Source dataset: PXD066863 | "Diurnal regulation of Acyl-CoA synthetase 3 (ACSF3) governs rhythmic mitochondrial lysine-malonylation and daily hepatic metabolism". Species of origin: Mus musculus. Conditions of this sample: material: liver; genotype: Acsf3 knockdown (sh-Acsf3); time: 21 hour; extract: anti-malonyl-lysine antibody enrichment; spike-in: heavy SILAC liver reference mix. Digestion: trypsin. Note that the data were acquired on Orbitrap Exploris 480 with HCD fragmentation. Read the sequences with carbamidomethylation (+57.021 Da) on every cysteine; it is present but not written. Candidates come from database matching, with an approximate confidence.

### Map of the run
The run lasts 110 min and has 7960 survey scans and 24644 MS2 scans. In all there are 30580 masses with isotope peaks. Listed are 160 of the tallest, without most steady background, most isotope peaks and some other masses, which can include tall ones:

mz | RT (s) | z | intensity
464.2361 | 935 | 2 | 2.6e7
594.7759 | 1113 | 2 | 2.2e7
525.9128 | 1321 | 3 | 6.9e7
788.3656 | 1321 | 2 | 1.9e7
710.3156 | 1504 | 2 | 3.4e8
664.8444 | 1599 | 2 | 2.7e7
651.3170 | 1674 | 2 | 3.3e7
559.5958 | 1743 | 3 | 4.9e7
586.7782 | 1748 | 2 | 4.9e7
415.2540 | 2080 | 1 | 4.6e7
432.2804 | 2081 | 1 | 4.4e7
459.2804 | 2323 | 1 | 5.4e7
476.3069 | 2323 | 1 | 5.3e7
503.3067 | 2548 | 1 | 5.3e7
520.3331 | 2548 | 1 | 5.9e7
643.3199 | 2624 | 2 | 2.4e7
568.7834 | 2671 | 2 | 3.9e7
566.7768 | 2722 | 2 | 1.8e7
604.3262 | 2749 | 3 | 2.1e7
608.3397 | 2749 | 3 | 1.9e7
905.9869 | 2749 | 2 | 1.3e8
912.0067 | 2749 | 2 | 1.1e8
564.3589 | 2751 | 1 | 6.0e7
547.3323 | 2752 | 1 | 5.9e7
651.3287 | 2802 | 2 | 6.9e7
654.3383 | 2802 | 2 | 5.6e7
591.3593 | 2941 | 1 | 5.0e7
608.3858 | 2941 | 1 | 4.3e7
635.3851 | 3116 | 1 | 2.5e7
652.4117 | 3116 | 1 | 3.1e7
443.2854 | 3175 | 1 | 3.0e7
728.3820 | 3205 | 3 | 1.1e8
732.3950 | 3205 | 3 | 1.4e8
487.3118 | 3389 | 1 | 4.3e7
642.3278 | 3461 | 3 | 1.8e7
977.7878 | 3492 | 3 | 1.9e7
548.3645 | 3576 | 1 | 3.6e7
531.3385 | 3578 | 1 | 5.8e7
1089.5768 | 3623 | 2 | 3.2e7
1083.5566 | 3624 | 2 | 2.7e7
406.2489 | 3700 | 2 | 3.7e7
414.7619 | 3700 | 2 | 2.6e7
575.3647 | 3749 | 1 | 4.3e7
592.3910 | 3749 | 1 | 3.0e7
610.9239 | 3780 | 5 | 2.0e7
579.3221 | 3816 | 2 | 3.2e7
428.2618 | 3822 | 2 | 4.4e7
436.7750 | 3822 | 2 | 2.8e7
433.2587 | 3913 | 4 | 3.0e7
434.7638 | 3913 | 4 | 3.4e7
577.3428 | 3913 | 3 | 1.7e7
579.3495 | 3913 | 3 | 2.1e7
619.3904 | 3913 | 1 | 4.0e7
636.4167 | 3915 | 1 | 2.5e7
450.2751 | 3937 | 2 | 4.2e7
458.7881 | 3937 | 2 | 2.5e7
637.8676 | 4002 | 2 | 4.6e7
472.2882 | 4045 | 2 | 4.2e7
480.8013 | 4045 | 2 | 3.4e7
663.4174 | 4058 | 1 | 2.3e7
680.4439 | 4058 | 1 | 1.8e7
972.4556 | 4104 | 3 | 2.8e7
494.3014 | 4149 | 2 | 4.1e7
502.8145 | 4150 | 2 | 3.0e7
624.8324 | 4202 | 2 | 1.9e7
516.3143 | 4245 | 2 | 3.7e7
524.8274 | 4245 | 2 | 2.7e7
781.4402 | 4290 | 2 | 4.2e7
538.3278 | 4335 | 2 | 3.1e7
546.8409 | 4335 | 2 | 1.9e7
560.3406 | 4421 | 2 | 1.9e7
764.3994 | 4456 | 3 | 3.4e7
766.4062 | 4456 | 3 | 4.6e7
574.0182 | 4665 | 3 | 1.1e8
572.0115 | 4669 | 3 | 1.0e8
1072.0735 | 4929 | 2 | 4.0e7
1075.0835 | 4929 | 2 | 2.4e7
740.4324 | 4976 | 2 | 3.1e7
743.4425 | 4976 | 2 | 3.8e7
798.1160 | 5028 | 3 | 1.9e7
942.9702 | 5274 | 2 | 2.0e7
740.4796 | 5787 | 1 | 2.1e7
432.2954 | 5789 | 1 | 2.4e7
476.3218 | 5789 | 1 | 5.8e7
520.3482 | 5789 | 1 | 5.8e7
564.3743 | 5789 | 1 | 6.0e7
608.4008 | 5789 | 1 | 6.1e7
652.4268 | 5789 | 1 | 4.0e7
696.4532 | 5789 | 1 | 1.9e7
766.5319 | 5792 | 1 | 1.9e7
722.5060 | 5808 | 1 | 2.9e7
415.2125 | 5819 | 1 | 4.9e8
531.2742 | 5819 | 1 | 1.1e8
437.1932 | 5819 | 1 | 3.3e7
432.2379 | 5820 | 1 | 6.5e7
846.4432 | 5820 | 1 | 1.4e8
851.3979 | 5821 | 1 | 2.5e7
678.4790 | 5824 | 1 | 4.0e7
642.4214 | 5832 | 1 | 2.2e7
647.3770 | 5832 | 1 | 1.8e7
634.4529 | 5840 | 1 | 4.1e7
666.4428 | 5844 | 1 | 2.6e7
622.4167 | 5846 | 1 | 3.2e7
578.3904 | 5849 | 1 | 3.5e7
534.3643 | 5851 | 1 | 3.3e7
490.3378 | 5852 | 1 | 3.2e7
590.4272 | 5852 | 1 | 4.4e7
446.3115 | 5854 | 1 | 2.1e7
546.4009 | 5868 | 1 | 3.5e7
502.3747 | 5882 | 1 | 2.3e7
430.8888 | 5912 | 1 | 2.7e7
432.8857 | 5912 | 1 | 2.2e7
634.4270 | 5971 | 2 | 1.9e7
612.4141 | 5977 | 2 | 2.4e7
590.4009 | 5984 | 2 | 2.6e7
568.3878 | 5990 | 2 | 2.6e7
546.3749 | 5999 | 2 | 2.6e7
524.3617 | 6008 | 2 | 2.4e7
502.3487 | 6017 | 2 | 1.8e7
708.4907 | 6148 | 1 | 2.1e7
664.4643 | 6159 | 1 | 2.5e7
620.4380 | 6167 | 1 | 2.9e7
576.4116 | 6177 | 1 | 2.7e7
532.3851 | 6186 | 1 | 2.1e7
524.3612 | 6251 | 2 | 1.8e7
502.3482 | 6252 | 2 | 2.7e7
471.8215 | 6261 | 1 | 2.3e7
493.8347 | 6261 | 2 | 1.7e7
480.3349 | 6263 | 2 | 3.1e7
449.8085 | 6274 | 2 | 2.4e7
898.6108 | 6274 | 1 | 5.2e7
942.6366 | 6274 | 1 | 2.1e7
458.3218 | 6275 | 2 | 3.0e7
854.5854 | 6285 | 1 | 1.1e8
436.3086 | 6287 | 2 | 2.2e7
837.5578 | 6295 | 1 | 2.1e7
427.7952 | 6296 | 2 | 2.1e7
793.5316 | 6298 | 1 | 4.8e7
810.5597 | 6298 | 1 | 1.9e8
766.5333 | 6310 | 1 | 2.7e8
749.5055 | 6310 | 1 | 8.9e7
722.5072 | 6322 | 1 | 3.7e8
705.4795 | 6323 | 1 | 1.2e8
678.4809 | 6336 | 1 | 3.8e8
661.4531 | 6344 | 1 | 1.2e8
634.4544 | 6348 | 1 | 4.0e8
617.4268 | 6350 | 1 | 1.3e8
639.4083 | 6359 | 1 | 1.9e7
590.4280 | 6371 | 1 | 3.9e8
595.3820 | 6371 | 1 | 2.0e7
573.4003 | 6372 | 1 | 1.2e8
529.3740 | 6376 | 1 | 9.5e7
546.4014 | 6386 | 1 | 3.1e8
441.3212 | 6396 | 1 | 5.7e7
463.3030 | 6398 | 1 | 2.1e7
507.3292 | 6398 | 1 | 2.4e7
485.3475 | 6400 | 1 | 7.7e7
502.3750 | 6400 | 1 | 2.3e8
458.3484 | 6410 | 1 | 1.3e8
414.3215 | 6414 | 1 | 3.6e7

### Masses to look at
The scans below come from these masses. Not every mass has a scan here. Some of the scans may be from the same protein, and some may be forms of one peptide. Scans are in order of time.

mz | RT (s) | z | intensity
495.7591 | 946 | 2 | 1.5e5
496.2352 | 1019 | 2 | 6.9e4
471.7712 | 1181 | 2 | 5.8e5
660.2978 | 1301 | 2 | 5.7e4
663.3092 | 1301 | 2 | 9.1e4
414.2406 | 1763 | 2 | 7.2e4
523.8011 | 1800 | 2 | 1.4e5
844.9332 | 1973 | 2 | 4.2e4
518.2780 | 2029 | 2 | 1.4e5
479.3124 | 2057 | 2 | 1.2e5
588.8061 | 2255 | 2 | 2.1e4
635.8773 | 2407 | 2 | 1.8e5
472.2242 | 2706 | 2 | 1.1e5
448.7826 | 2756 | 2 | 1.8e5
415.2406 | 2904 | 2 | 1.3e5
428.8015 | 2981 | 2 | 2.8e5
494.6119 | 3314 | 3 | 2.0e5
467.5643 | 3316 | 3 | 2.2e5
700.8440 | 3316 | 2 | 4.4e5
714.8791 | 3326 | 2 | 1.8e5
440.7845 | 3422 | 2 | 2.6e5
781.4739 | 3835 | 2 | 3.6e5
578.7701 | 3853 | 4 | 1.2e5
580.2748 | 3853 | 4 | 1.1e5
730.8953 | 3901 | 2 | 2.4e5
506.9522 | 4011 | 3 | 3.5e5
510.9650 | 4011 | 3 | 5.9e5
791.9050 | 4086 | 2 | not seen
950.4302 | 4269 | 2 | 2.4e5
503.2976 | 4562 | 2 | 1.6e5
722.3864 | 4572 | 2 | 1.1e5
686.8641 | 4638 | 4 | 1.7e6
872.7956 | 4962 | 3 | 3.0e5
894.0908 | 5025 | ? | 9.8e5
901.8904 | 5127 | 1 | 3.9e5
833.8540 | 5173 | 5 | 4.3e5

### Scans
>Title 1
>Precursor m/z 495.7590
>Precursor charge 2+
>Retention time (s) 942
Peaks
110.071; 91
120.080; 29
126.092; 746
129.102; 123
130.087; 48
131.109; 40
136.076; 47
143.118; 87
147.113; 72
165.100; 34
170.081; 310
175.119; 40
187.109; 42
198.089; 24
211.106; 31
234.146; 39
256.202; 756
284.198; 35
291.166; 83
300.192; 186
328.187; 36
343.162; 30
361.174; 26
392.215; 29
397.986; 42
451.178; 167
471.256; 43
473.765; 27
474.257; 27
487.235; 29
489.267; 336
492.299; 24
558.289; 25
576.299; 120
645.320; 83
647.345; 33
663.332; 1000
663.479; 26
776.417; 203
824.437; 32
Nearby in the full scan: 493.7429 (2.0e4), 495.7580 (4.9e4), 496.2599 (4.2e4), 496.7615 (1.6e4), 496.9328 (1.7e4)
First choice: K(+86.00)ISSPTGSK, 99%
Protein: Prohibitin-2 (Phb2, O35129)
Ions assigned:
* 147.113 = y1
* 234.146 = y2
* 291.166 = y3
* 392.215 = y4
* 489.267 = y5
* 576.299 = y6
* 663.332 = y7
* 776.417 = y8
* 328.187 = b2
* 129.102 = y1-H2O
* 130.087 = y1-NH3
* 471.256 = y5-H2O
* 558.289 = y6-H2O
* 645.320 = y7-H2O
* 187.109 = a1
* 300.192 = a2
* 343.162 = SPTG internal

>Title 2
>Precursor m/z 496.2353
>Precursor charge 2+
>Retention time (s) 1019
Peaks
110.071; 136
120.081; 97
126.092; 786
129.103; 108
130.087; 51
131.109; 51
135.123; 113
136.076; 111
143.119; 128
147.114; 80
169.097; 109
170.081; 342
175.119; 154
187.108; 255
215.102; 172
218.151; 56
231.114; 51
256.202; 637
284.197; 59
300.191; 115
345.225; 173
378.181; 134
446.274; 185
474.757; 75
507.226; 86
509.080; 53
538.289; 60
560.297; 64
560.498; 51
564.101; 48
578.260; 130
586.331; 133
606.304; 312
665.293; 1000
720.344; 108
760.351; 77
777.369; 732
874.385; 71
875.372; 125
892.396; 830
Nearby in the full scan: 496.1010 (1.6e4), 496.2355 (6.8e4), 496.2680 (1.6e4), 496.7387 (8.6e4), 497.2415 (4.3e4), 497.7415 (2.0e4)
First choice: VDGNCTGLR, 99%
Protein: Pancreatic alpha-amylase 2a5 (Amy2a5, P00688)
Ions assigned:
* 175.119 = y1
* 345.225 = y3
* 446.274 = y4
* 606.304 = y5
* 720.344 = y6
* 777.369 = y7
* 892.396 = y8
* 215.102 = b2
* 874.385 = y8-H2O
* 875.372 = y8-NH3
* 187.108 = a2

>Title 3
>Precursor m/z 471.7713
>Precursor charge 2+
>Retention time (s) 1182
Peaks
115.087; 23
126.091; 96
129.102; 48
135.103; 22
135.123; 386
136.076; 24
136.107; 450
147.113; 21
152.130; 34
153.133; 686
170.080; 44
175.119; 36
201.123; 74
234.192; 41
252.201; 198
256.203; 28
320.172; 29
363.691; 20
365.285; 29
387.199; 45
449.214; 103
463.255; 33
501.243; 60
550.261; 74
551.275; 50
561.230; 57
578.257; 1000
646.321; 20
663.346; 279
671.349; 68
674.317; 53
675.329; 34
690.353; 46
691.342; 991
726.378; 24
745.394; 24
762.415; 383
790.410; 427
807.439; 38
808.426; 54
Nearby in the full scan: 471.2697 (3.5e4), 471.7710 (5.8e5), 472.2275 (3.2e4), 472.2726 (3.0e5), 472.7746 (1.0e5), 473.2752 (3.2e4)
First choice: DHVPELVK(+6.02), 90%
Protein: N-myc proto-oncogene protein (Mycn, P03966)
Ions assigned:
* 153.133 = y1
* 252.201 = y2
* 365.285 = y3
* 449.214 = b4
* 578.257 = b5
* 691.342 = b6
* 790.410 = b7
* 135.123 = y1-H2O
* 136.107 = y1-NH3
* 234.192 = y2-H2O
* 550.261 = a5
* 663.346 = a6
* 762.415 = a7
* 463.255 = precursor-NH3 2+

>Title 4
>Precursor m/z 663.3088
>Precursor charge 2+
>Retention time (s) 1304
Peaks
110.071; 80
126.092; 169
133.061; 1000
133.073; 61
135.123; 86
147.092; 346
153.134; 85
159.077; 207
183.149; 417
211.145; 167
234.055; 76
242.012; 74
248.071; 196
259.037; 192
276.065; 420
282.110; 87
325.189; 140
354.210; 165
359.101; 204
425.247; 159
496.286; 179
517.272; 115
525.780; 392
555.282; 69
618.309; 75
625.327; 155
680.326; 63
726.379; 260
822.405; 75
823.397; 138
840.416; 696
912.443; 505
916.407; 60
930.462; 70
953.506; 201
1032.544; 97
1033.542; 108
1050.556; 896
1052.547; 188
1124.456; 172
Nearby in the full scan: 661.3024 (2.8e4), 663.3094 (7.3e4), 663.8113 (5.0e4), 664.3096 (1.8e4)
First choice: DCPLNTEAASNK(+6.02), 99%
Protein: AP-1 complex subunit beta-1 (Ap1b1, O35643)
Ions assigned:
* 153.134 = y1
* 354.210 = y3
* 425.247 = y4
* 496.286 = y5
* 625.327 = y6
* 726.379 = y7
* 840.416 = y8
* 953.506 = y9
* 1050.556 = y10
* 525.780 = y10 2+
* 276.065 = b2
* 135.123 = y1-H2O
* 822.405 = y8-H2O
* 823.397 = y8-NH3
* 1032.544 = y10-H2O
* 1033.542 = y10-NH3
* 517.272 = y10-NH3 2+
* 248.071 = a2
* 159.077 = AS internal
* 183.149 = PL-CO internal
* 211.145 = PL internal
* 325.189 = PLN internal
* 555.282 = PLNTE internal

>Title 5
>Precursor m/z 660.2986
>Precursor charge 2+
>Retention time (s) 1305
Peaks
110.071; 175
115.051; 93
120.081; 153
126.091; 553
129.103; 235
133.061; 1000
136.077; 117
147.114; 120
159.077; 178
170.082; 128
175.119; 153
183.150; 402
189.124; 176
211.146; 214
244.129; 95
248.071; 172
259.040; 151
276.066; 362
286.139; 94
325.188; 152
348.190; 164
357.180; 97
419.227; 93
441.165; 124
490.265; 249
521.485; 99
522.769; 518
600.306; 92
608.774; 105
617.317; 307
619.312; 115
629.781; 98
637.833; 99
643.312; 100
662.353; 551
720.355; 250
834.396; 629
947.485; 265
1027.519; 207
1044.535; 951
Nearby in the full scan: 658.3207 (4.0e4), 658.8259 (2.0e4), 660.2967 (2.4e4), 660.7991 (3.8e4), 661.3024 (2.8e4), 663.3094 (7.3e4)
Relative to scan 4, the neutral mass is about 6.02 Da lighter. Recurring here: that scan's b2. Shifted by that mass: scan 4's y1 to 147.114, y3 to 348.190, y4 to 419.227, y5 to 490.265, y6 to 619.312.
First choice: DCPLNTEAASNK, 99%
Protein: AP-1 complex subunit beta-1 (Ap1b1, O35643)
Ions assigned:
* 147.114 = y1
* 348.190 = y3
* 419.227 = y4
* 490.265 = y5
* 619.312 = y6
* 720.355 = y7
* 834.396 = y8
* 947.485 = y9
* 1044.535 = y10
* 522.769 = y10 2+
* 276.066 = b2
* 129.103 = y1-H2O
* 244.129 = y2-NH3
* 1027.519 = y10-NH3
* 248.071 = a2
* 159.077 = AS internal
* 183.150 = PL-CO internal
* 211.146 = PL internal
* 325.188 = PLN internal

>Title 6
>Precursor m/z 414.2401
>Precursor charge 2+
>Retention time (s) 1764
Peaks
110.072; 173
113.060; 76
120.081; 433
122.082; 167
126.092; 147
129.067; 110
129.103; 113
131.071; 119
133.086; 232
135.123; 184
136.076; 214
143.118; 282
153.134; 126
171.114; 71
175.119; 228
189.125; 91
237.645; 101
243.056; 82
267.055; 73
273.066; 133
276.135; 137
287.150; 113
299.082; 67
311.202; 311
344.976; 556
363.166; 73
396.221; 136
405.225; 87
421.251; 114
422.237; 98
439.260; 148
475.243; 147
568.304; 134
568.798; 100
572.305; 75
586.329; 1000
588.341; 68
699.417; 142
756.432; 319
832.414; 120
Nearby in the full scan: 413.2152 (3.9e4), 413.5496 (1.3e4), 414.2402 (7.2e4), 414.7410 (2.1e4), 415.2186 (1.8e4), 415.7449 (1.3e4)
First choice: AGIFQSAK(+6.02), 99%
Protein: Cytochrome c oxidase subunit 6C (Cox6c, Q9CPQ1)
Ions assigned:
* 153.134 = y1
* 311.202 = y3
* 439.260 = y4
* 586.329 = y5
* 699.417 = y6
* 756.432 = y7
* 129.067 = b2
* 135.123 = y1-H2O
* 421.251 = y4-H2O
* 422.237 = y4-NH3
* 363.166 = FQS internal
* 120.081 = immonium F

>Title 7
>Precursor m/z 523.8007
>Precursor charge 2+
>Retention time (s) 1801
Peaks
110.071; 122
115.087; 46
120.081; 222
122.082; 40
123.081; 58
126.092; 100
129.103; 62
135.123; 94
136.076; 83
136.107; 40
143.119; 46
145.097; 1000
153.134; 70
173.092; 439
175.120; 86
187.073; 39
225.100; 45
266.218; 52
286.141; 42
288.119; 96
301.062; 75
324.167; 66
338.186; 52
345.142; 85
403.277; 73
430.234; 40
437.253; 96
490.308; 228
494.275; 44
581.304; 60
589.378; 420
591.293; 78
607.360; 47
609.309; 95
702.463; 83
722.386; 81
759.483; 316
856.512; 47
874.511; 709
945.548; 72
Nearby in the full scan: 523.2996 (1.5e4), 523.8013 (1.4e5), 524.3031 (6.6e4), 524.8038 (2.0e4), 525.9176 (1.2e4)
First choice: TADGIVSHLK(+6.02), 99%
Protein: Protein disulfide-isomerase A3 (Pdia3, P27773)
Ions assigned:
* 153.134 = y1
* 266.218 = y2
* 403.277 = y3
* 490.308 = y4
* 589.378 = y5
* 702.463 = y6
* 759.483 = y7
* 874.511 = y8
* 945.548 = y9
* 173.092 = b2
* 288.119 = b3
* 345.142 = b4
* 135.123 = y1-H2O
* 136.107 = y1-NH3
* 145.097 = a2
* 187.073 = AD internal
* 225.100 = SH internal
* 286.141 = DGI internal
* 324.167 = VSH internal
* 338.186 = SHL internal
* 437.253 = IVSH internal
* 110.071 = immonium H

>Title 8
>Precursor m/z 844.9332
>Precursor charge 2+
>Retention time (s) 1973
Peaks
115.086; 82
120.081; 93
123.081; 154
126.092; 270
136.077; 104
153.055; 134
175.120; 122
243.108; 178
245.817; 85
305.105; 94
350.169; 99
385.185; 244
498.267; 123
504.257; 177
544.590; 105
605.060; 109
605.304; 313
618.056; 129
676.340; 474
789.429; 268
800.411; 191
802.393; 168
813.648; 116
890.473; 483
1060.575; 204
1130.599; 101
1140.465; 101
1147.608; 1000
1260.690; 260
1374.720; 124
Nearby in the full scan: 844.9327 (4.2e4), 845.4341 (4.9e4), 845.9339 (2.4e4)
First choice: AAQNISK(+86.00)TIATSQNR, 99%
Protein: Prohibitin-2 (Phb2, O35129)
Ions assigned:
* 175.120 = y1
* 504.257 = y4
* 605.304 = y5
* 676.340 = y6
* 789.429 = y7
* 890.473 = y8
* 385.185 = b4
* 498.267 = b5
* 800.411 = y14-H2O 2+
* 115.086 = a2
* 243.108 = QN internal

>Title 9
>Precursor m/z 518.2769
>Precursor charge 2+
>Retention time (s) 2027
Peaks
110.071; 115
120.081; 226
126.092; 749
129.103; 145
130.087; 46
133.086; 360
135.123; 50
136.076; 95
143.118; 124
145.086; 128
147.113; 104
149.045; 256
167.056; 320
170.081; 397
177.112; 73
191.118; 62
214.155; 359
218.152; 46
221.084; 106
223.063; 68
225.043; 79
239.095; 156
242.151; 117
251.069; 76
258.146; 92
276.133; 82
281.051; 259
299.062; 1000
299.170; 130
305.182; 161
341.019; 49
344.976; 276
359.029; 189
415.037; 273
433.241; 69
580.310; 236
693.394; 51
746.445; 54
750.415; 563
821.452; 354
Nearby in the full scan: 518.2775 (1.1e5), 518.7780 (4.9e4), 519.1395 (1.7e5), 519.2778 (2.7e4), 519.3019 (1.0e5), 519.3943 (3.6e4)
First choice: K(+86.00)AGIFQSAK, 99%
Protein: Cytochrome c oxidase subunit 6C (Cox6c, Q9CPQ1)
Ions assigned:
* 147.113 = y1
* 218.152 = y2
* 305.182 = y3
* 433.241 = y4
* 580.310 = y5
* 693.394 = y6
* 750.415 = y7
* 821.452 = y8
* 129.103 = y1-H2O
* 130.087 = y1-NH3
* 258.146 = a2
* 242.151 = AGI internal
* 120.081 = immonium F

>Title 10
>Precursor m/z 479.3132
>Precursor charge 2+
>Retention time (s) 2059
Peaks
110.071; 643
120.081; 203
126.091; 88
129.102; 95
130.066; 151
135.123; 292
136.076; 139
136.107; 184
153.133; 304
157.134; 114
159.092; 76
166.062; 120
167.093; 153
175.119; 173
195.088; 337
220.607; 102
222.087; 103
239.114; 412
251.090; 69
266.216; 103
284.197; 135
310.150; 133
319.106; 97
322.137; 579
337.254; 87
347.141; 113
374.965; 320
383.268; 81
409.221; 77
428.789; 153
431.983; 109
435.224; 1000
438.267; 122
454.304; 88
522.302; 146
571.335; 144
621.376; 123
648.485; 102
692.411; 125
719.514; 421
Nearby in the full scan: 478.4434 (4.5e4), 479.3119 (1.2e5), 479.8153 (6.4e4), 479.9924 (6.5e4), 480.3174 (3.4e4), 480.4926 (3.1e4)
First choice: THAVLVALK(+6.02), 99%
Protein: Proteasome subunit alpha type-1 (Psma1, Q9R1P4)
Ions assigned:
* 153.133 = y1
* 266.216 = y2
* 337.254 = y3
* 719.514 = y7
* 428.789 = y8 2+
* 239.114 = b2
* 310.150 = b3
* 409.221 = b4
* 522.302 = b5
* 621.376 = b6
* 692.411 = b7
* 135.123 = y1-H2O
* 136.107 = y1-NH3
* 284.197 = AVL internal
* 383.268 = AVLV internal
* 110.071 = immonium H

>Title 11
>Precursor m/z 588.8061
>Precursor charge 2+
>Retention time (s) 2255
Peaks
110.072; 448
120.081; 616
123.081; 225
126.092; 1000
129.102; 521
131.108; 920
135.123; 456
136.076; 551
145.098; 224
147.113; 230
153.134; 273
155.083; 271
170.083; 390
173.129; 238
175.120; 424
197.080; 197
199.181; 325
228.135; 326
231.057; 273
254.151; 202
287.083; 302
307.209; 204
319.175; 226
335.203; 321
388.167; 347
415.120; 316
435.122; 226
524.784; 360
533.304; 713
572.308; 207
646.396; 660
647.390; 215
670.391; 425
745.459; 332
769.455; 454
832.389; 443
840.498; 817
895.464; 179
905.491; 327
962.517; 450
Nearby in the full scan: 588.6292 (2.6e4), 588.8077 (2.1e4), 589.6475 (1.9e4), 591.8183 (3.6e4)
First choice: K(+86.00)GCVITISGR, 99%
Protein: Cytosolic acyl coenzyme A thioester hydrolase (Acot7, Q91V12)
Ions assigned:
* 175.120 = y1
* 319.175 = y3
* 533.304 = y5
* 646.396 = y6
* 745.459 = y7
* 905.491 = y8
* 962.517 = y9

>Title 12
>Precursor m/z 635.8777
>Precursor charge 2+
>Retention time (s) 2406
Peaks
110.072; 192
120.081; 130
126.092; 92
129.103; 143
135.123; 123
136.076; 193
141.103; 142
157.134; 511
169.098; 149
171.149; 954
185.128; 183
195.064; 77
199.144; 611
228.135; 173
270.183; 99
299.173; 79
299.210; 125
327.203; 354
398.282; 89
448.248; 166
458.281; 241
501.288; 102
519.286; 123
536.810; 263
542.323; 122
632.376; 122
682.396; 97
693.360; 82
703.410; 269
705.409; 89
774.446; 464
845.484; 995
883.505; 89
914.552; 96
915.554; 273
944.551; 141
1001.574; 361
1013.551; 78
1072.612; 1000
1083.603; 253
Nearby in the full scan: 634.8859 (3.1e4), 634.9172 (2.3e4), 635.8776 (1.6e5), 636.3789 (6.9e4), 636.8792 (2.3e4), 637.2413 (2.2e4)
First choice: ALLAQAIAERSK, 50% or ALLQAAIAERSK, 10%
The order of two neighbouring residues is in doubt.
Protein: RAB6-interacting golgin (Gorab, Q8BRM2), if the peptide is right
Ions assigned, assuming the first:
* 519.286 = y4
* 703.410 = y6
* 774.446 = y7
* 185.128 = b2
* 129.103 = y1-H2O
* 501.288 = y4-H2O
* 157.134 = a2

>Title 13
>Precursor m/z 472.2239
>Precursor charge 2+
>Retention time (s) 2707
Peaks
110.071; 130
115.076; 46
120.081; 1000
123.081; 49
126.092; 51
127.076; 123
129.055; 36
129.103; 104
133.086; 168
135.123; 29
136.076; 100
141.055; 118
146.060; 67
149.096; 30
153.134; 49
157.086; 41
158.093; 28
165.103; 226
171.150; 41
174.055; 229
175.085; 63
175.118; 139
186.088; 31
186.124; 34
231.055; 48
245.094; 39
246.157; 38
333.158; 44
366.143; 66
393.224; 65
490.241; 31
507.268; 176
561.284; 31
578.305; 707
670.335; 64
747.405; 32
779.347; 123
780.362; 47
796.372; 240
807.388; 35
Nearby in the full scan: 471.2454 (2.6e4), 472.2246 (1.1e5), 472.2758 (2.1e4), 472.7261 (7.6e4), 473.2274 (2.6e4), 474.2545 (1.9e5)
First choice: no peptide assigned

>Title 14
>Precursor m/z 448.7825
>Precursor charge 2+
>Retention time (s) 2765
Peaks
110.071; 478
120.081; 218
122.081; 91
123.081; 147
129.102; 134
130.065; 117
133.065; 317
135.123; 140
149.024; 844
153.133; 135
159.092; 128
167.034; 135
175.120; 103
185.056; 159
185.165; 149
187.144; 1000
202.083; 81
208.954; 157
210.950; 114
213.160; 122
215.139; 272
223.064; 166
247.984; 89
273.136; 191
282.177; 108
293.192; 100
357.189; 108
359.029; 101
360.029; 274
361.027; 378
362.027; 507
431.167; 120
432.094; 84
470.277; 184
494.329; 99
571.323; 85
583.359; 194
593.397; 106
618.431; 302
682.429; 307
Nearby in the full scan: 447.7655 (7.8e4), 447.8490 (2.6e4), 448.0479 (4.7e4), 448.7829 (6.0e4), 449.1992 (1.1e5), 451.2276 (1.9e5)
First choice: TLVLLM(+15.99)GK(+6.02), 99%
Protein: Profilin-1 (Pfn1, P62962)
Ions assigned:
* 153.133 = y1
* 357.189 = y3
* 470.277 = y4
* 583.359 = y5
* 682.429 = y6
* 215.139 = b2
* 135.123 = y1-H2O
* 293.192 = y3-CH4SO
* 618.431 = y6-CH4SO
* 187.144 = a2

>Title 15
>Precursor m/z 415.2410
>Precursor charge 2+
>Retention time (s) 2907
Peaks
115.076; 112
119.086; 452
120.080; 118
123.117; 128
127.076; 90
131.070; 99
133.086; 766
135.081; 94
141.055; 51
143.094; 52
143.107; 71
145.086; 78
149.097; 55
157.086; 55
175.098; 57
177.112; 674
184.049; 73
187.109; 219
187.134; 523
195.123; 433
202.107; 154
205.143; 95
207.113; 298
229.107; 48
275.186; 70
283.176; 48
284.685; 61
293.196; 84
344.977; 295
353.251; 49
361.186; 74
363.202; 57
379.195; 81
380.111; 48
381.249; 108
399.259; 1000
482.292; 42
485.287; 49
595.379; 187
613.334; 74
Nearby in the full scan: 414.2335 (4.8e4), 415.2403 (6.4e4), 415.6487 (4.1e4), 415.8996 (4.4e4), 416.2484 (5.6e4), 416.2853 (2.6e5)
First choice: SFLESLK(+6.02), 55%
Protein: Phenazine biosynthesis-like domain-containing protein 1 (Pbld1, Q9DCG6) (or a close relative), if the peptide is right
Ions assigned:
* 353.251 = y3
* 482.292 = y4
* 595.379 = y5
* 207.113 = a2
* 120.080 = immonium F

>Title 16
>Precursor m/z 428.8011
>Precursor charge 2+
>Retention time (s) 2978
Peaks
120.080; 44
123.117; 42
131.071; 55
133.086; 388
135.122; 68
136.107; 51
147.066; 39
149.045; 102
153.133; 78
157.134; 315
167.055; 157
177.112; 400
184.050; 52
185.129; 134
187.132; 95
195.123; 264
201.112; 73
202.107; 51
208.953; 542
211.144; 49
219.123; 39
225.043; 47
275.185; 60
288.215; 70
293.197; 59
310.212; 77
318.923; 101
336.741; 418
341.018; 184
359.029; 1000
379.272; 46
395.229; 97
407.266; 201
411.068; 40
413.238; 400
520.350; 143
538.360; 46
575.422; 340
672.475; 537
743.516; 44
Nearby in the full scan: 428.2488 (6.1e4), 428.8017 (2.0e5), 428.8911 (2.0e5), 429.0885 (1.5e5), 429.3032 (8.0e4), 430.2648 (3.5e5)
First choice: LAPPLVIK(+6.02), 98%
Protein: Ornithine aminotransferase, mitochondrial (Oat, P29758)
Ions assigned:
* 153.133 = y1
* 575.422 = y5
* 288.215 = y5 2+
* 672.475 = y6
* 336.741 = y6 2+
* 743.516 = y7
* 185.129 = b2
* 135.122 = y1-H2O
* 136.107 = y1-NH3
* 157.134 = a2
* 310.212 = PLV internal
* 407.266 = PPLV internal
* 520.350 = PPLVI internal

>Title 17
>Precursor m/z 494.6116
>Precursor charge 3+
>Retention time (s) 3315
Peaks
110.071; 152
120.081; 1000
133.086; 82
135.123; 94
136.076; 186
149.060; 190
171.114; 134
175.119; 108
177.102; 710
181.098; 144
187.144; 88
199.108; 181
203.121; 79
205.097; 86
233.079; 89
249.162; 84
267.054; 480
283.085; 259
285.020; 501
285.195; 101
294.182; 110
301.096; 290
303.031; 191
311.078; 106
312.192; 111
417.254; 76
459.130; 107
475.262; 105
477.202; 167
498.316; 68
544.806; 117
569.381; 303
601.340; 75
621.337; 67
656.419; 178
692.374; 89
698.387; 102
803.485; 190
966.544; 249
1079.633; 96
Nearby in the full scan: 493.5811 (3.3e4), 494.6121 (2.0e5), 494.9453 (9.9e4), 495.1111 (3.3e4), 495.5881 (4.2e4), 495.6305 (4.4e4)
First choice: GFPTIYFSPANK(+6.02)K(+6.02), 99%
Protein: Protein disulfide-isomerase A3 (Pdia3, P27773)
Ions assigned:
* 569.381 = y5
* 285.195 = y5 2+
* 656.419 = y6
* 803.485 = y7
* 966.544 = y8
* 1079.633 = y9
* 205.097 = b2
* 135.123 = y1-H2O
* 475.262 = y8-NH3 2+
* 177.102 = a2
* 171.114 = PT-CO internal
* 181.098 = PT-H2O internal
* 199.108 = PT internal
* 294.182 = PTI-H2O internal
* 312.192 = PTI internal
* 417.254 = PANK(+6.02) internal
* 120.081 = immonium F
* 136.076 = immonium Y

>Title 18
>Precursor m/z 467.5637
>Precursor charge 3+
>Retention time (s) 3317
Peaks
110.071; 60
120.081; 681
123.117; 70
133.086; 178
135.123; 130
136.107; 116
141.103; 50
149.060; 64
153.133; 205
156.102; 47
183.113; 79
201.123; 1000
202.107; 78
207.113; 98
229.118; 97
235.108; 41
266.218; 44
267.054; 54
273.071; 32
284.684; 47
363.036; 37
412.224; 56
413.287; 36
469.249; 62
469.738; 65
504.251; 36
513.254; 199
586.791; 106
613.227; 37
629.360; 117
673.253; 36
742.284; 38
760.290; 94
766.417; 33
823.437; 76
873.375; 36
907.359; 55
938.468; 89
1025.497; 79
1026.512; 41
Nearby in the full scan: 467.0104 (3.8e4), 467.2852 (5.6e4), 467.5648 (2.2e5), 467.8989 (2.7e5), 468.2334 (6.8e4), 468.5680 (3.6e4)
First choice: DLFSDGHSEFLK(+6.02), 99%
Protein: Protein disulfide-isomerase A3 (Pdia3, P27773)
Ions assigned:
* 153.133 = y1
* 266.218 = y2
* 413.287 = y3
* 629.360 = y5
* 766.417 = y6
* 823.437 = y7
* 412.224 = y7 2+
* 938.468 = y8
* 469.738 = y8 2+
* 1025.497 = y9
* 513.254 = y9 2+
* 586.791 = y10 2+
* 229.118 = b2
* 135.123 = y1-H2O
* 136.107 = y1-NH3
* 504.251 = y9-H2O 2+
* 201.123 = a2
* 207.113 = FS-CO internal
* 235.108 = FS internal
* 110.071 = immonium H
* 120.081 = immonium F

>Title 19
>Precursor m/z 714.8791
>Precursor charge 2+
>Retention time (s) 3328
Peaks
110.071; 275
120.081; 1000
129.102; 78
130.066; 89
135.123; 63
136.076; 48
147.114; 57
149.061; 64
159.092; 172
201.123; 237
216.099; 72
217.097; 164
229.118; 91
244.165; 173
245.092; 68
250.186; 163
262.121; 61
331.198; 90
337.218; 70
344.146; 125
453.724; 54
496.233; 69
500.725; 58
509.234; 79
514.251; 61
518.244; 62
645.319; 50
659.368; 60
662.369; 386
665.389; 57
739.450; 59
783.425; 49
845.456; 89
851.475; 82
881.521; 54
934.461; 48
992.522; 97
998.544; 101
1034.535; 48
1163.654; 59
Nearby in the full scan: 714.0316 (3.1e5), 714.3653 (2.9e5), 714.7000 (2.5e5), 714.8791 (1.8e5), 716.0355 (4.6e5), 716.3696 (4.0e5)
First choice: unassigned

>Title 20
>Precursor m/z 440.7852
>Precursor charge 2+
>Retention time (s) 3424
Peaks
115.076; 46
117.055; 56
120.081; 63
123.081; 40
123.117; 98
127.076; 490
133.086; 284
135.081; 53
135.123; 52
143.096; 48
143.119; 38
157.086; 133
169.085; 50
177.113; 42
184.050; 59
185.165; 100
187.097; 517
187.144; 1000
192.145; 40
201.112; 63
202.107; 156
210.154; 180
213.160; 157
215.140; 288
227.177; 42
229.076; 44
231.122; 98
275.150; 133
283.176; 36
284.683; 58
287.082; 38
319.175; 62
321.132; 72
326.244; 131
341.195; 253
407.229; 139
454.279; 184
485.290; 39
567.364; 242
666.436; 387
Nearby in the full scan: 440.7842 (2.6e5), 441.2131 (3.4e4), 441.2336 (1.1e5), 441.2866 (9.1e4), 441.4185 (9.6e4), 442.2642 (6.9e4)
Against scan 14, the neutral mass is about 15.99 Da lighter. The peaks in common include that scan's b2. Moved by the same mass: scan 14's y3 to 341.195, y4 to 454.279, y5 to 567.364, y6 to 666.436.
First choice: TLVLLMGK(+6.02), 99%
Protein: Profilin-1 (Pfn1, P62962)
Ions assigned:
* 210.154 = y2
* 341.195 = y3
* 454.279 = y4
* 567.364 = y5
* 666.436 = y6
* 215.140 = b2
* 135.123 = y1-H2O
* 192.145 = y2-H2O
* 187.144 = a2
* 185.165 = LV-CO internal
* 213.160 = LV internal
* 227.177 = LL internal
* 326.244 = LVL internal

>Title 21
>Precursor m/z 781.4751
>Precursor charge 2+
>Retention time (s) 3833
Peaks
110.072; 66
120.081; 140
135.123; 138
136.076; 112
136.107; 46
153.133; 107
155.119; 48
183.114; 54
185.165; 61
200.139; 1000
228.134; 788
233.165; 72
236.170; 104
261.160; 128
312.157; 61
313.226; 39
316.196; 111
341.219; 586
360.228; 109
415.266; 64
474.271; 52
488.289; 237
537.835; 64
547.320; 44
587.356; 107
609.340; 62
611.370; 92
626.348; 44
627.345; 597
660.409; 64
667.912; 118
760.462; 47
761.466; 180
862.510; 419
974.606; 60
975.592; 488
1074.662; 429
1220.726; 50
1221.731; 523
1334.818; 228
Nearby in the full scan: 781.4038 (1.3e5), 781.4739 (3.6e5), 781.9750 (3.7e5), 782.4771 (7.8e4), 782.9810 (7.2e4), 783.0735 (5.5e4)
First choice: NILFVITK(+6.02)PDVYK(+6.02), 99%
Protein: Nascent polypeptide-associated complex subunit alpha (Naca, Q60817)
Ions assigned:
* 153.133 = y1
* 316.196 = y2
* 415.266 = y3
* 627.345 = y5
* 761.466 = y6
* 862.510 = y7
* 975.592 = y8
* 1074.662 = y9
* 537.835 = y9 2+
* 1221.731 = y10
* 611.370 = y10 2+
* 1334.818 = y11
* 667.912 = y11 2+
* 228.134 = b2
* 341.219 = b3
* 488.289 = b4
* 587.356 = b5
* 135.123 = y1-H2O
* 136.107 = y1-NH3
* 609.340 = y5-H2O
* 200.139 = a2
* 313.226 = a3
* 233.165 = LF-CO internal
* 236.170 = TK(+6.02) internal
* 261.160 = LF internal
* 312.157 = PDV internal
* 360.228 = LFV internal
* 120.081 = immonium F
* 136.076 = immonium Y

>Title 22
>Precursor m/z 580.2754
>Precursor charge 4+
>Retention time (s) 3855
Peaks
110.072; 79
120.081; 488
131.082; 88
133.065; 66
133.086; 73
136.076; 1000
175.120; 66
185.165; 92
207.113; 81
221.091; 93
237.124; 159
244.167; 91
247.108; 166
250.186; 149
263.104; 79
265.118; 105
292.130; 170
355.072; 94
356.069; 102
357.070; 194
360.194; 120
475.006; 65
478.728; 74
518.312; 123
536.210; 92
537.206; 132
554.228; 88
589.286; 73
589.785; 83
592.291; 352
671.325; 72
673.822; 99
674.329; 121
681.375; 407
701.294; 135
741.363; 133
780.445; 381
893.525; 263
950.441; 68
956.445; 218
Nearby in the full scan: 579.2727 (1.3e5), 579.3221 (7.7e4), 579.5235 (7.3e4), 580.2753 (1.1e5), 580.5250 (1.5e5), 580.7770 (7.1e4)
First choice: QYFDFLSAYGAVSQGHCHPK(+6.02), 90%
Protein: Ornithine aminotransferase, mitochondrial (Oat, P29758)
Ions assigned:
* 250.186 = y2
* 741.363 = y6
* 956.445 = y8
* 478.728 = y8 2+
* 592.291 = y11 2+
* 673.822 = y12 2+
* 292.130 = b2
* 554.228 = b4
* 701.294 = b5
* 536.210 = b4-H2O
* 221.091 = YG internal
* 263.104 = FD internal
* 110.072 = immonium H
* 120.081 = immonium F
* 136.076 = immonium Y
* 674.329 = y12 2+ 13C

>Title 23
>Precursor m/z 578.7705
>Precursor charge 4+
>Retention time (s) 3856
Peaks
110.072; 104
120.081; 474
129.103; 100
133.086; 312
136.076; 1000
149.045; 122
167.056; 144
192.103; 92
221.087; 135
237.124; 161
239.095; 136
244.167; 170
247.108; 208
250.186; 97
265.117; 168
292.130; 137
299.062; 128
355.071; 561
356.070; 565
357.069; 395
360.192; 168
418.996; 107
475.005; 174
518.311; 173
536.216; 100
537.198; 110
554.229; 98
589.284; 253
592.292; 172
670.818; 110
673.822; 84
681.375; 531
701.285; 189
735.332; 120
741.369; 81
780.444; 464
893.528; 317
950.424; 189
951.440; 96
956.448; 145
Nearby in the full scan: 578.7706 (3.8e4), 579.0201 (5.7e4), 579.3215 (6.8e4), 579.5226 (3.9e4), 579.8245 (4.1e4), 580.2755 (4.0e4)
Compared with scan 22, the neutral mass is about 6.02 Da lighter. The peaks in common include that scan's b2, b4 and b5. Moved by the same mass, divided by the ion's charge: scan 22's y2 to 244.167, y6 to 735.332, y8 to 950.424, y11 2+ to 589.284, y12 2+ to 670.818.
First choice: QYFDFLSAYGAVSQGHCHPK, 90%
Protein: Ornithine aminotransferase, mitochondrial (Oat, P29758)
Ions assigned:
* 244.167 = y2
* 735.332 = y6
* 950.424 = y8
* 589.284 = y11 2+
* 670.818 = y12 2+
* 292.130 = b2
* 554.229 = b4
* 701.285 = b5
* 129.103 = y1-H2O
* 536.216 = b4-H2O
* 537.198 = b4-NH3
* 110.072 = immonium H
* 120.081 = immonium F
* 136.076 = immonium Y

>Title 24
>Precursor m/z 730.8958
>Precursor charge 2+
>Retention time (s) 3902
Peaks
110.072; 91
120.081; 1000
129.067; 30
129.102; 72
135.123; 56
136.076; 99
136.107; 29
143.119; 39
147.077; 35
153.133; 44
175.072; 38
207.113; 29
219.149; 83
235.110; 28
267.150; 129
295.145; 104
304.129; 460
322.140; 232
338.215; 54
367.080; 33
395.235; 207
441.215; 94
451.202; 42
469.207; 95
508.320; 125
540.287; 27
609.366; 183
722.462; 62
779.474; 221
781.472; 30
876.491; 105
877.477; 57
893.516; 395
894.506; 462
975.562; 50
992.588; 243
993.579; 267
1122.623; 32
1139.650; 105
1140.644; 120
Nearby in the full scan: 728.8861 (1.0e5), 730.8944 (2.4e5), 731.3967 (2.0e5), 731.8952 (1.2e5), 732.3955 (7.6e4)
First choice: SSFFVNGLTLGGQK(+6.02), 99%
Protein: Profilin-1 (Pfn1, P62962)
Ions assigned:
* 153.133 = y1
* 338.215 = y3
* 395.235 = y4
* 508.320 = y5
* 609.366 = y6
* 722.462 = y7
* 779.474 = y8
* 893.516 = y9
* 992.588 = y10
* 1139.650 = y11
* 175.072 = b2
* 322.140 = b3
* 469.207 = b4
* 135.123 = y1-H2O
* 136.107 = y1-NH3
* 876.491 = y9-NH3
* 975.562 = y10-NH3
* 1122.623 = y11-NH3
* 304.129 = b3-H2O
* 451.202 = b4-H2O
* 147.077 = a2
* 441.215 = a4
* 207.113 = SF-CO internal
* 235.110 = SF internal
* 267.150 = FF-CO internal
* 295.145 = FF internal
* 120.081 = immonium F
* 1140.644 = y11 13C

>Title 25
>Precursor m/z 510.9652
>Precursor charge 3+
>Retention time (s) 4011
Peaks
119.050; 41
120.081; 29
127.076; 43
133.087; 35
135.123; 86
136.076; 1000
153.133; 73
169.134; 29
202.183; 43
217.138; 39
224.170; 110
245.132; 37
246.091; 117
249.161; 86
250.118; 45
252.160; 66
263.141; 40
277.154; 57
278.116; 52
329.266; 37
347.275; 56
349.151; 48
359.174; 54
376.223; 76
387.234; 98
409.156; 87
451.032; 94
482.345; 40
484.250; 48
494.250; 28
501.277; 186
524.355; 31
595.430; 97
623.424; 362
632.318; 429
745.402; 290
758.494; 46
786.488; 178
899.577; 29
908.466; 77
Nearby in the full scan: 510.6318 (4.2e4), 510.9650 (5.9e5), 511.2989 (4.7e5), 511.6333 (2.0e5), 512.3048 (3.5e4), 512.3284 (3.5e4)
First choice: K(+6.02)LVYLYLMNYAK(+6.02), 99%
Protein: AP-1 complex subunit beta-1 (Ap1b1, O35643) (or a close relative)
Ions assigned:
* 153.133 = y1
* 224.170 = y2
* 387.234 = y3
* 501.277 = y4
* 632.318 = y5
* 745.402 = y6
* 908.466 = y7
* 347.275 = b3
* 623.424 = b5
* 786.488 = b6
* 899.577 = b7
* 135.123 = y1-H2O
* 484.250 = y4-NH3
* 329.266 = b3-H2O
* 595.430 = a5
* 758.494 = a6
* 217.138 = LM-CO internal
* 245.132 = LM internal
* 246.091 = MN internal
* 249.161 = YL-CO internal
* 250.118 = NY-CO internal
* 263.141 = VY internal
* 277.154 = YL internal
* 278.116 = NY internal
* 349.151 = NYA internal
* 359.174 = LMN internal
* 376.223 = LVY internal
* 409.156 = MNY internal
* 136.076 = immonium Y

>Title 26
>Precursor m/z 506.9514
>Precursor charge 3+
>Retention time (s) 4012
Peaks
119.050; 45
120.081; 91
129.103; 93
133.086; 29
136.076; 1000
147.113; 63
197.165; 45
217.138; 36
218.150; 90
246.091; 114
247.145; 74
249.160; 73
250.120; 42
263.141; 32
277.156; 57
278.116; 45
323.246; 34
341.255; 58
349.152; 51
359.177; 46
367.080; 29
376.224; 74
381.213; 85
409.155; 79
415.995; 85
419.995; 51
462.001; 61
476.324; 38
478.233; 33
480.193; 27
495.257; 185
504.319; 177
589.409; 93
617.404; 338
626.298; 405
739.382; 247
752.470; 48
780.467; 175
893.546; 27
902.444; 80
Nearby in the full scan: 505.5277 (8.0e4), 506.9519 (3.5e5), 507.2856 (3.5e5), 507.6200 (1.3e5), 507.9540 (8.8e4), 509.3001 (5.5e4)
First choice: KLVYLYLMNYAK, 99%
Protein: AP-1 complex subunit beta-1 (Ap1b1, O35643) (or a close relative)
Ions assigned:
* 147.113 = y1
* 218.150 = y2
* 381.213 = y3
* 495.257 = y4
* 626.298 = y5
* 739.382 = y6
* 902.444 = y7
* 341.255 = b3
* 504.319 = b4
* 617.404 = b5
* 780.467 = b6
* 893.546 = b7
* 129.103 = y1-H2O
* 478.233 = y4-NH3
* 323.246 = b3-H2O
* 476.324 = a4
* 589.409 = a5
* 752.470 = a6
* 246.091 = MN internal
* 249.160 = YL-CO internal
* 250.120 = NY-CO internal
* 263.141 = VY internal
* 277.156 = YL internal
* 278.116 = NY internal
* 349.152 = NYA internal
* 359.177 = LMN internal
* 376.224 = LVY internal
* 409.155 = MNY internal
* 480.193 = MNYA internal
* 136.076 = immonium Y

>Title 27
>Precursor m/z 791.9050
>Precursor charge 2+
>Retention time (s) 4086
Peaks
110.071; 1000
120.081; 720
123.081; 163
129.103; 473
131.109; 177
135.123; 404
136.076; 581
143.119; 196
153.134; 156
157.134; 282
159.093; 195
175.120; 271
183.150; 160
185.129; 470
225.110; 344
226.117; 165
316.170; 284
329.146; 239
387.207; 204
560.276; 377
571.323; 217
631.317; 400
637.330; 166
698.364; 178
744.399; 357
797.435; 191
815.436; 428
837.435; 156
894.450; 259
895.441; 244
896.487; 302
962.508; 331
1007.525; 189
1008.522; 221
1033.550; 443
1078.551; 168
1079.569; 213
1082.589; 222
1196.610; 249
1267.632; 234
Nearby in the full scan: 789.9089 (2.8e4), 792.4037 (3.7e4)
First choice: ALMAYAFALAGNQNK, 99%
Protein: Murinoglobulin-1 (Mug1, P28665)
Ions assigned:
* 560.276 = y5
* 631.317 = y6
* 744.399 = y7
* 815.436 = y8
* 962.508 = y9
* 1033.550 = y10
* 1196.610 = y11
* 1267.632 = y12
* 185.129 = b2
* 316.170 = b3
* 387.207 = b4
* 129.103 = y1-H2O
* 157.134 = a2
* 120.081 = immonium F
* 136.076 = immonium Y

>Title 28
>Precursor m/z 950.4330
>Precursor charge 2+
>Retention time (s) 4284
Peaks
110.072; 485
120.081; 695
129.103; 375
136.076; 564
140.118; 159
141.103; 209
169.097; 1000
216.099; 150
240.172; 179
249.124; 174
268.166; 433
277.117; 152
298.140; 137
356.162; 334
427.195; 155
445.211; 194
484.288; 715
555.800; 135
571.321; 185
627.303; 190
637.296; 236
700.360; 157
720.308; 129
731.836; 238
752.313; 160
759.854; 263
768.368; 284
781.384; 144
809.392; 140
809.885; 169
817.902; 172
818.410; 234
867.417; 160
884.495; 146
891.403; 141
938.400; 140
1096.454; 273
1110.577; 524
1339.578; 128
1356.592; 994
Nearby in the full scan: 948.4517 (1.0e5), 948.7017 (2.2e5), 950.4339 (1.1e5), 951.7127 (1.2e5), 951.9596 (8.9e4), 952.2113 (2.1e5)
First choice: EFPAVPYSAWDFNDNK, 90%
Protein: Pancreatic alpha-amylase 2a5 (Amy2a5, P00688)
Ions assigned:
* 637.296 = y5
* 752.313 = y6
* 938.400 = y7
* 1096.454 = y9
* 1356.592 = y11
* 277.117 = b2
* 445.211 = b4
* 129.103 = y1-H2O
* 1339.578 = y11-NH3
* 356.162 = b3-H2O
* 427.195 = b4-H2O
* 249.124 = a2
* 268.166 = PAV internal
* 120.081 = immonium F
* 136.076 = immonium Y

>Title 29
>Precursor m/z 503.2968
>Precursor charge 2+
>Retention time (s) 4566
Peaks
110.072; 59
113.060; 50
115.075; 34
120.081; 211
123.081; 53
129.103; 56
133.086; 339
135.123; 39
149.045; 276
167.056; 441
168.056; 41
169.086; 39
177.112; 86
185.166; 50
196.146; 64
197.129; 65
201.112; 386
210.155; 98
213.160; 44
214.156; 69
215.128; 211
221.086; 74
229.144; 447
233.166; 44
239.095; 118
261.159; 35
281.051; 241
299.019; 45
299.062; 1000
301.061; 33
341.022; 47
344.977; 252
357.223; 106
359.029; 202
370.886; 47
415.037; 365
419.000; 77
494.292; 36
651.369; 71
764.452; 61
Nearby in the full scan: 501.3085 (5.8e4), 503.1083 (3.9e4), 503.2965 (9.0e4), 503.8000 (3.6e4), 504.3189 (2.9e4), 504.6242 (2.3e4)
First choice: QILFFFGK(+6.02), 50%
Protein: Peroxisomal succinyl-coenzyme A thioesterase (Acot4, Q8BWN8), if the peptide is right
Ions assigned:
* 210.155 = y2
* 357.223 = y3
* 651.369 = y5
* 764.452 = y6
* 135.123 = y1-H2O
* 214.156 = a2
* 494.292 = precursor-H2O 2+
* 120.081 = immonium F

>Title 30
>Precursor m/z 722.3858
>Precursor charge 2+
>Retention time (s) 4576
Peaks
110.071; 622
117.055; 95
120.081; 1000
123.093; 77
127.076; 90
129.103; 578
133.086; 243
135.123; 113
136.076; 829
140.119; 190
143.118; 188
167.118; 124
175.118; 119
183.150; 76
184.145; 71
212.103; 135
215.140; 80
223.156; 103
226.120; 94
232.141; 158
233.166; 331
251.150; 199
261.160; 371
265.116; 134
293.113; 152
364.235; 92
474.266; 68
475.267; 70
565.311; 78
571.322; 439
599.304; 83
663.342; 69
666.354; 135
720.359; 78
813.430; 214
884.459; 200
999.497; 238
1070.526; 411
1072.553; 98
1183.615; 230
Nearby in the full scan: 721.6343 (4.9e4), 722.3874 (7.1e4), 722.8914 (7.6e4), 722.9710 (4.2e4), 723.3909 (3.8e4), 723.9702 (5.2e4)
First choice: IFIADAFTATAFR, 99%
Protein: Phenazine biosynthesis-like domain-containing protein 1 (Pbld1, Q9DCG6) (or a close relative)
Ions assigned:
* 175.118 = y1
* 565.311 = y5
* 666.354 = y6
* 813.430 = y7
* 884.459 = y8
* 999.497 = y9
* 1070.526 = y10
* 1183.615 = y11
* 261.160 = b2
* 233.166 = a2
* 120.081 = immonium F

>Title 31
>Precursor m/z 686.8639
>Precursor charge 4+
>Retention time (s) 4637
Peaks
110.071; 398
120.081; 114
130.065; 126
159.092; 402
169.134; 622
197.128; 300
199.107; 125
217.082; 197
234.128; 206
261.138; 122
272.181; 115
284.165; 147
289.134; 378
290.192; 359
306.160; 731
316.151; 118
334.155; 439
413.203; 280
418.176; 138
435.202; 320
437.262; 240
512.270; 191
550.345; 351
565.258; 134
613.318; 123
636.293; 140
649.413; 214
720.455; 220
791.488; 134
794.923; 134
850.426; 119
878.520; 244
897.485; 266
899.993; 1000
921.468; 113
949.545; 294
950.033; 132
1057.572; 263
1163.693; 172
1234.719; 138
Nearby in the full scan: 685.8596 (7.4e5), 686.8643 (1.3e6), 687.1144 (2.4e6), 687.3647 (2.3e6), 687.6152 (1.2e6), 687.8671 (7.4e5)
First choice: WFTPVSEVPLCGHATLASAAVLFHK(+6.02), 99%
Protein: Phenazine biosynthesis-like domain-containing protein 1 (Pbld1, Q9DCG6)
Ions assigned:
* 290.192 = y2
* 437.262 = y3
* 550.345 = y4
* 649.413 = y5
* 720.455 = y6
* 791.488 = y7
* 878.520 = y8
* 949.545 = y9
* 1163.693 = y11
* 1234.719 = y12
* 794.923 = y15 2+
* 899.993 = y17 2+
* 1057.572 = y20 2+
* 334.155 = b2
* 435.202 = b3
* 272.181 = y2-H2O
* 613.318 = b5-H2O
* 306.160 = a2
* 169.134 = PV-CO internal
* 197.128 = PV internal
* 199.107 = TP internal
* 217.082 = SE internal
* 316.151 = VSE internal
* 413.203 = PVSE internal
* 512.270 = PVSEV internal
* 565.258 = PLCGH internal
* 636.293 = PLCGHA internal
* 110.071 = immonium H
* 120.081 = immonium F
* 159.092 = immonium W

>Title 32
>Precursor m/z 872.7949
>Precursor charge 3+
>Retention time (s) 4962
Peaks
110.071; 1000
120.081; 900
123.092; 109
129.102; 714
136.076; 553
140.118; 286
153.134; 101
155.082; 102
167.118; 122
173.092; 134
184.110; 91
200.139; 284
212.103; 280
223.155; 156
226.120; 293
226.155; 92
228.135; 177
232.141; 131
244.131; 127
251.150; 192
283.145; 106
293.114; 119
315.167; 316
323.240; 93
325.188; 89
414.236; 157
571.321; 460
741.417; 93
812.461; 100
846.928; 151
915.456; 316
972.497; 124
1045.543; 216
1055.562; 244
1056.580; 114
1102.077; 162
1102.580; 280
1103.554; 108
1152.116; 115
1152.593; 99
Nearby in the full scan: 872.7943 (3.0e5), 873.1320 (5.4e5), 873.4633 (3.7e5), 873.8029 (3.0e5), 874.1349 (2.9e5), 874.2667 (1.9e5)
First choice: ATAAVIFLHGLGDTGHGWAEAFAGIK(+6.02), 90%
Protein: Acyl-protein thioesterase 1 (Lypla1, P97823)
Ions assigned:
* 153.134 = y1
* 323.240 = y3
* 741.417 = y7
* 812.461 = y8
* 1055.562 = y10
* 846.928 = y17 2+
* 915.456 = y18 2+
* 1045.543 = y20 2+
* 1102.077 = y21 2+
* 173.092 = b2
* 244.131 = b3
* 315.167 = b4
* 414.236 = b5
* 155.082 = b2-H2O
* 226.120 = b3-H2O
* 223.155 = LH-CO internal
* 228.135 = GLG internal
* 251.150 = LH internal
* 110.071 = immonium H
* 120.081 = immonium F
* 1102.580 = y21 2+ 13C

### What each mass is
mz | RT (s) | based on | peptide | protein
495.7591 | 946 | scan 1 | K(+86.00)ISSPTGSK | Phb2
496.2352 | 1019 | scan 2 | VDGNCTGLR | Amy2a5
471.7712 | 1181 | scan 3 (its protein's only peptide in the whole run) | DHVPELVK(+6.02) | Mycn (rests on one peptide)
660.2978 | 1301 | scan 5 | DCPLNTEAASNK | Ap1b1
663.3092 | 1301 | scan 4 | DCPLNTEAASNK(+6.02) | Ap1b1
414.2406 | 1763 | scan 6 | AGIFQSAK(+6.02) | Cox6c
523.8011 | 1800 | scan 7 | TADGIVSHLK(+6.02) | Pdia3
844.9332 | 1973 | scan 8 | AAQNISK(+86.00)TIATSQNR | Phb2
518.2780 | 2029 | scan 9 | K(+86.00)AGIFQSAK | Cox6c
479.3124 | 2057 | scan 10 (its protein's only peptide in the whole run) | THAVLVALK(+6.02) | Psma1 (rests on one peptide)
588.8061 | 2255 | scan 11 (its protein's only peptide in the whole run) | K(+86.00)GCVITISGR | Acot7 (rests on one peptide)
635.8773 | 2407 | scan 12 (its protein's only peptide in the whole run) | ALLAQAIAERSK (uncertain) | Gorab, if the peptide is right (rests on one peptide)
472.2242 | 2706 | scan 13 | unlabelled | -
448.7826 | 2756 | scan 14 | TLVLLM(+15.99)GK(+6.02) | Pfn1
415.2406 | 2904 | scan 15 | SFLESLK(+6.02) (uncertain) | Pbld1 (or a close relative), if the peptide is right
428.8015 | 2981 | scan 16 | LAPPLVIK(+6.02) | Oat
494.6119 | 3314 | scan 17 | GFPTIYFSPANK(+6.02)K(+6.02) | Pdia3
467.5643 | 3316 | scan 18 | DLFSDGHSEFLK(+6.02) | Pdia3
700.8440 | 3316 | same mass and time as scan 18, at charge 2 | DLFSDGHSEFLK(+6.02) | Pdia3
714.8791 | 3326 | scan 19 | unlabelled | -
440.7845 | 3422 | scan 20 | TLVLLMGK(+6.02) | Pfn1
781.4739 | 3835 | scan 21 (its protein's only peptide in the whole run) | NILFVITK(+6.02)PDVYK(+6.02) | Naca (rests on one peptide)
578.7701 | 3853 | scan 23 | QYFDFLSAYGAVSQGHCHPK | Oat
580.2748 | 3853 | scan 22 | QYFDFLSAYGAVSQGHCHPK(+6.02) | Oat
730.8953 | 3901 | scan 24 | SSFFVNGLTLGGQK(+6.02) | Pfn1
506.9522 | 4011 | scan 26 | KLVYLYLMNYAK | Ap1b1 (or a close relative)
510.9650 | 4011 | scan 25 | K(+6.02)LVYLYLMNYAK(+6.02) | Ap1b1 (or a close relative)
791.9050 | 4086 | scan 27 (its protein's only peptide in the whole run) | ALMAYAFALAGNQNK | Mug1 (rests on one peptide)
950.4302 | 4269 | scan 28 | EFPAVPYSAWDFNDNK | Amy2a5
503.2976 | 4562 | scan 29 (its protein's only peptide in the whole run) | QILFFFGK(+6.02) (uncertain) | Acot4, if the peptide is right (rests on one peptide)
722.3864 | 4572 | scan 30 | IFIADAFTATAFR | Pbld1 (or a close relative)
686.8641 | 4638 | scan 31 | WFTPVSEVPLCGHATLASAAVLFHK(+6.02) | Pbld1
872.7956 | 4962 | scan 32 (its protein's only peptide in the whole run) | ATAAVIFLHGLGDTGHGWAEAFAGIK(+6.02) | Lypla1 (rests on one peptide)
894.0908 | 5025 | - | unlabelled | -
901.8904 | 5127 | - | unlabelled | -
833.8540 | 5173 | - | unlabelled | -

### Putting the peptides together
- Scans 1 and 8: 2 peptides of Prohibitin-2 (Phb2, O35129). These scans cover residues 89-97 and 256-270 of its 299 residues.
- Scans 2 and 28: 2 peptides of Pancreatic alpha-amylase 2a5 (Amy2a5, P00688). These scans cover residues 140-155 and 470-478 of its 508 residues.
- Scans 4, 5, 25 and 26: 2 peptides of AP-1 complex subunit beta-1 (Ap1b1, O35643). These scans cover residues 67-78 and 862-873 of its 943 residues. 1 of the peptides could also come from a close relative.
- Scans 6 and 9: 2 peptides of Cytochrome c oxidase subunit 6C (Cox6c, Q9CPQ1). These scans cover residues 68-76 of its 76 residues.
- Scans 7, 17 and 18: 3 peptides of Protein disulfide-isomerase A3 (Pdia3, P27773). These scans cover residues 120-129, 162-173 and 449-461 of its 505 residues.
- Scans 14, 20 and 24: 2 peptides of Profilin-1 (Pfn1, P62962). These scans cover residues 57-70 and 109-116 of its 140 residues.
- Scans 16, 22 and 23: 2 peptides of Ornithine aminotransferase, mitochondrial (Oat, P29758). These scans cover residues 77-96 and 414-421 of its 439 residues.
- Scans 30 and 31: 2 peptides of Phenazine biosynthesis-like domain-containing protein 1 (Pbld1, Q9DCG6). These scans cover residues 5-17 and 69-93 of its 288 residues. 1 of the peptides could also come from a close relative. Scan 15 may belong here too.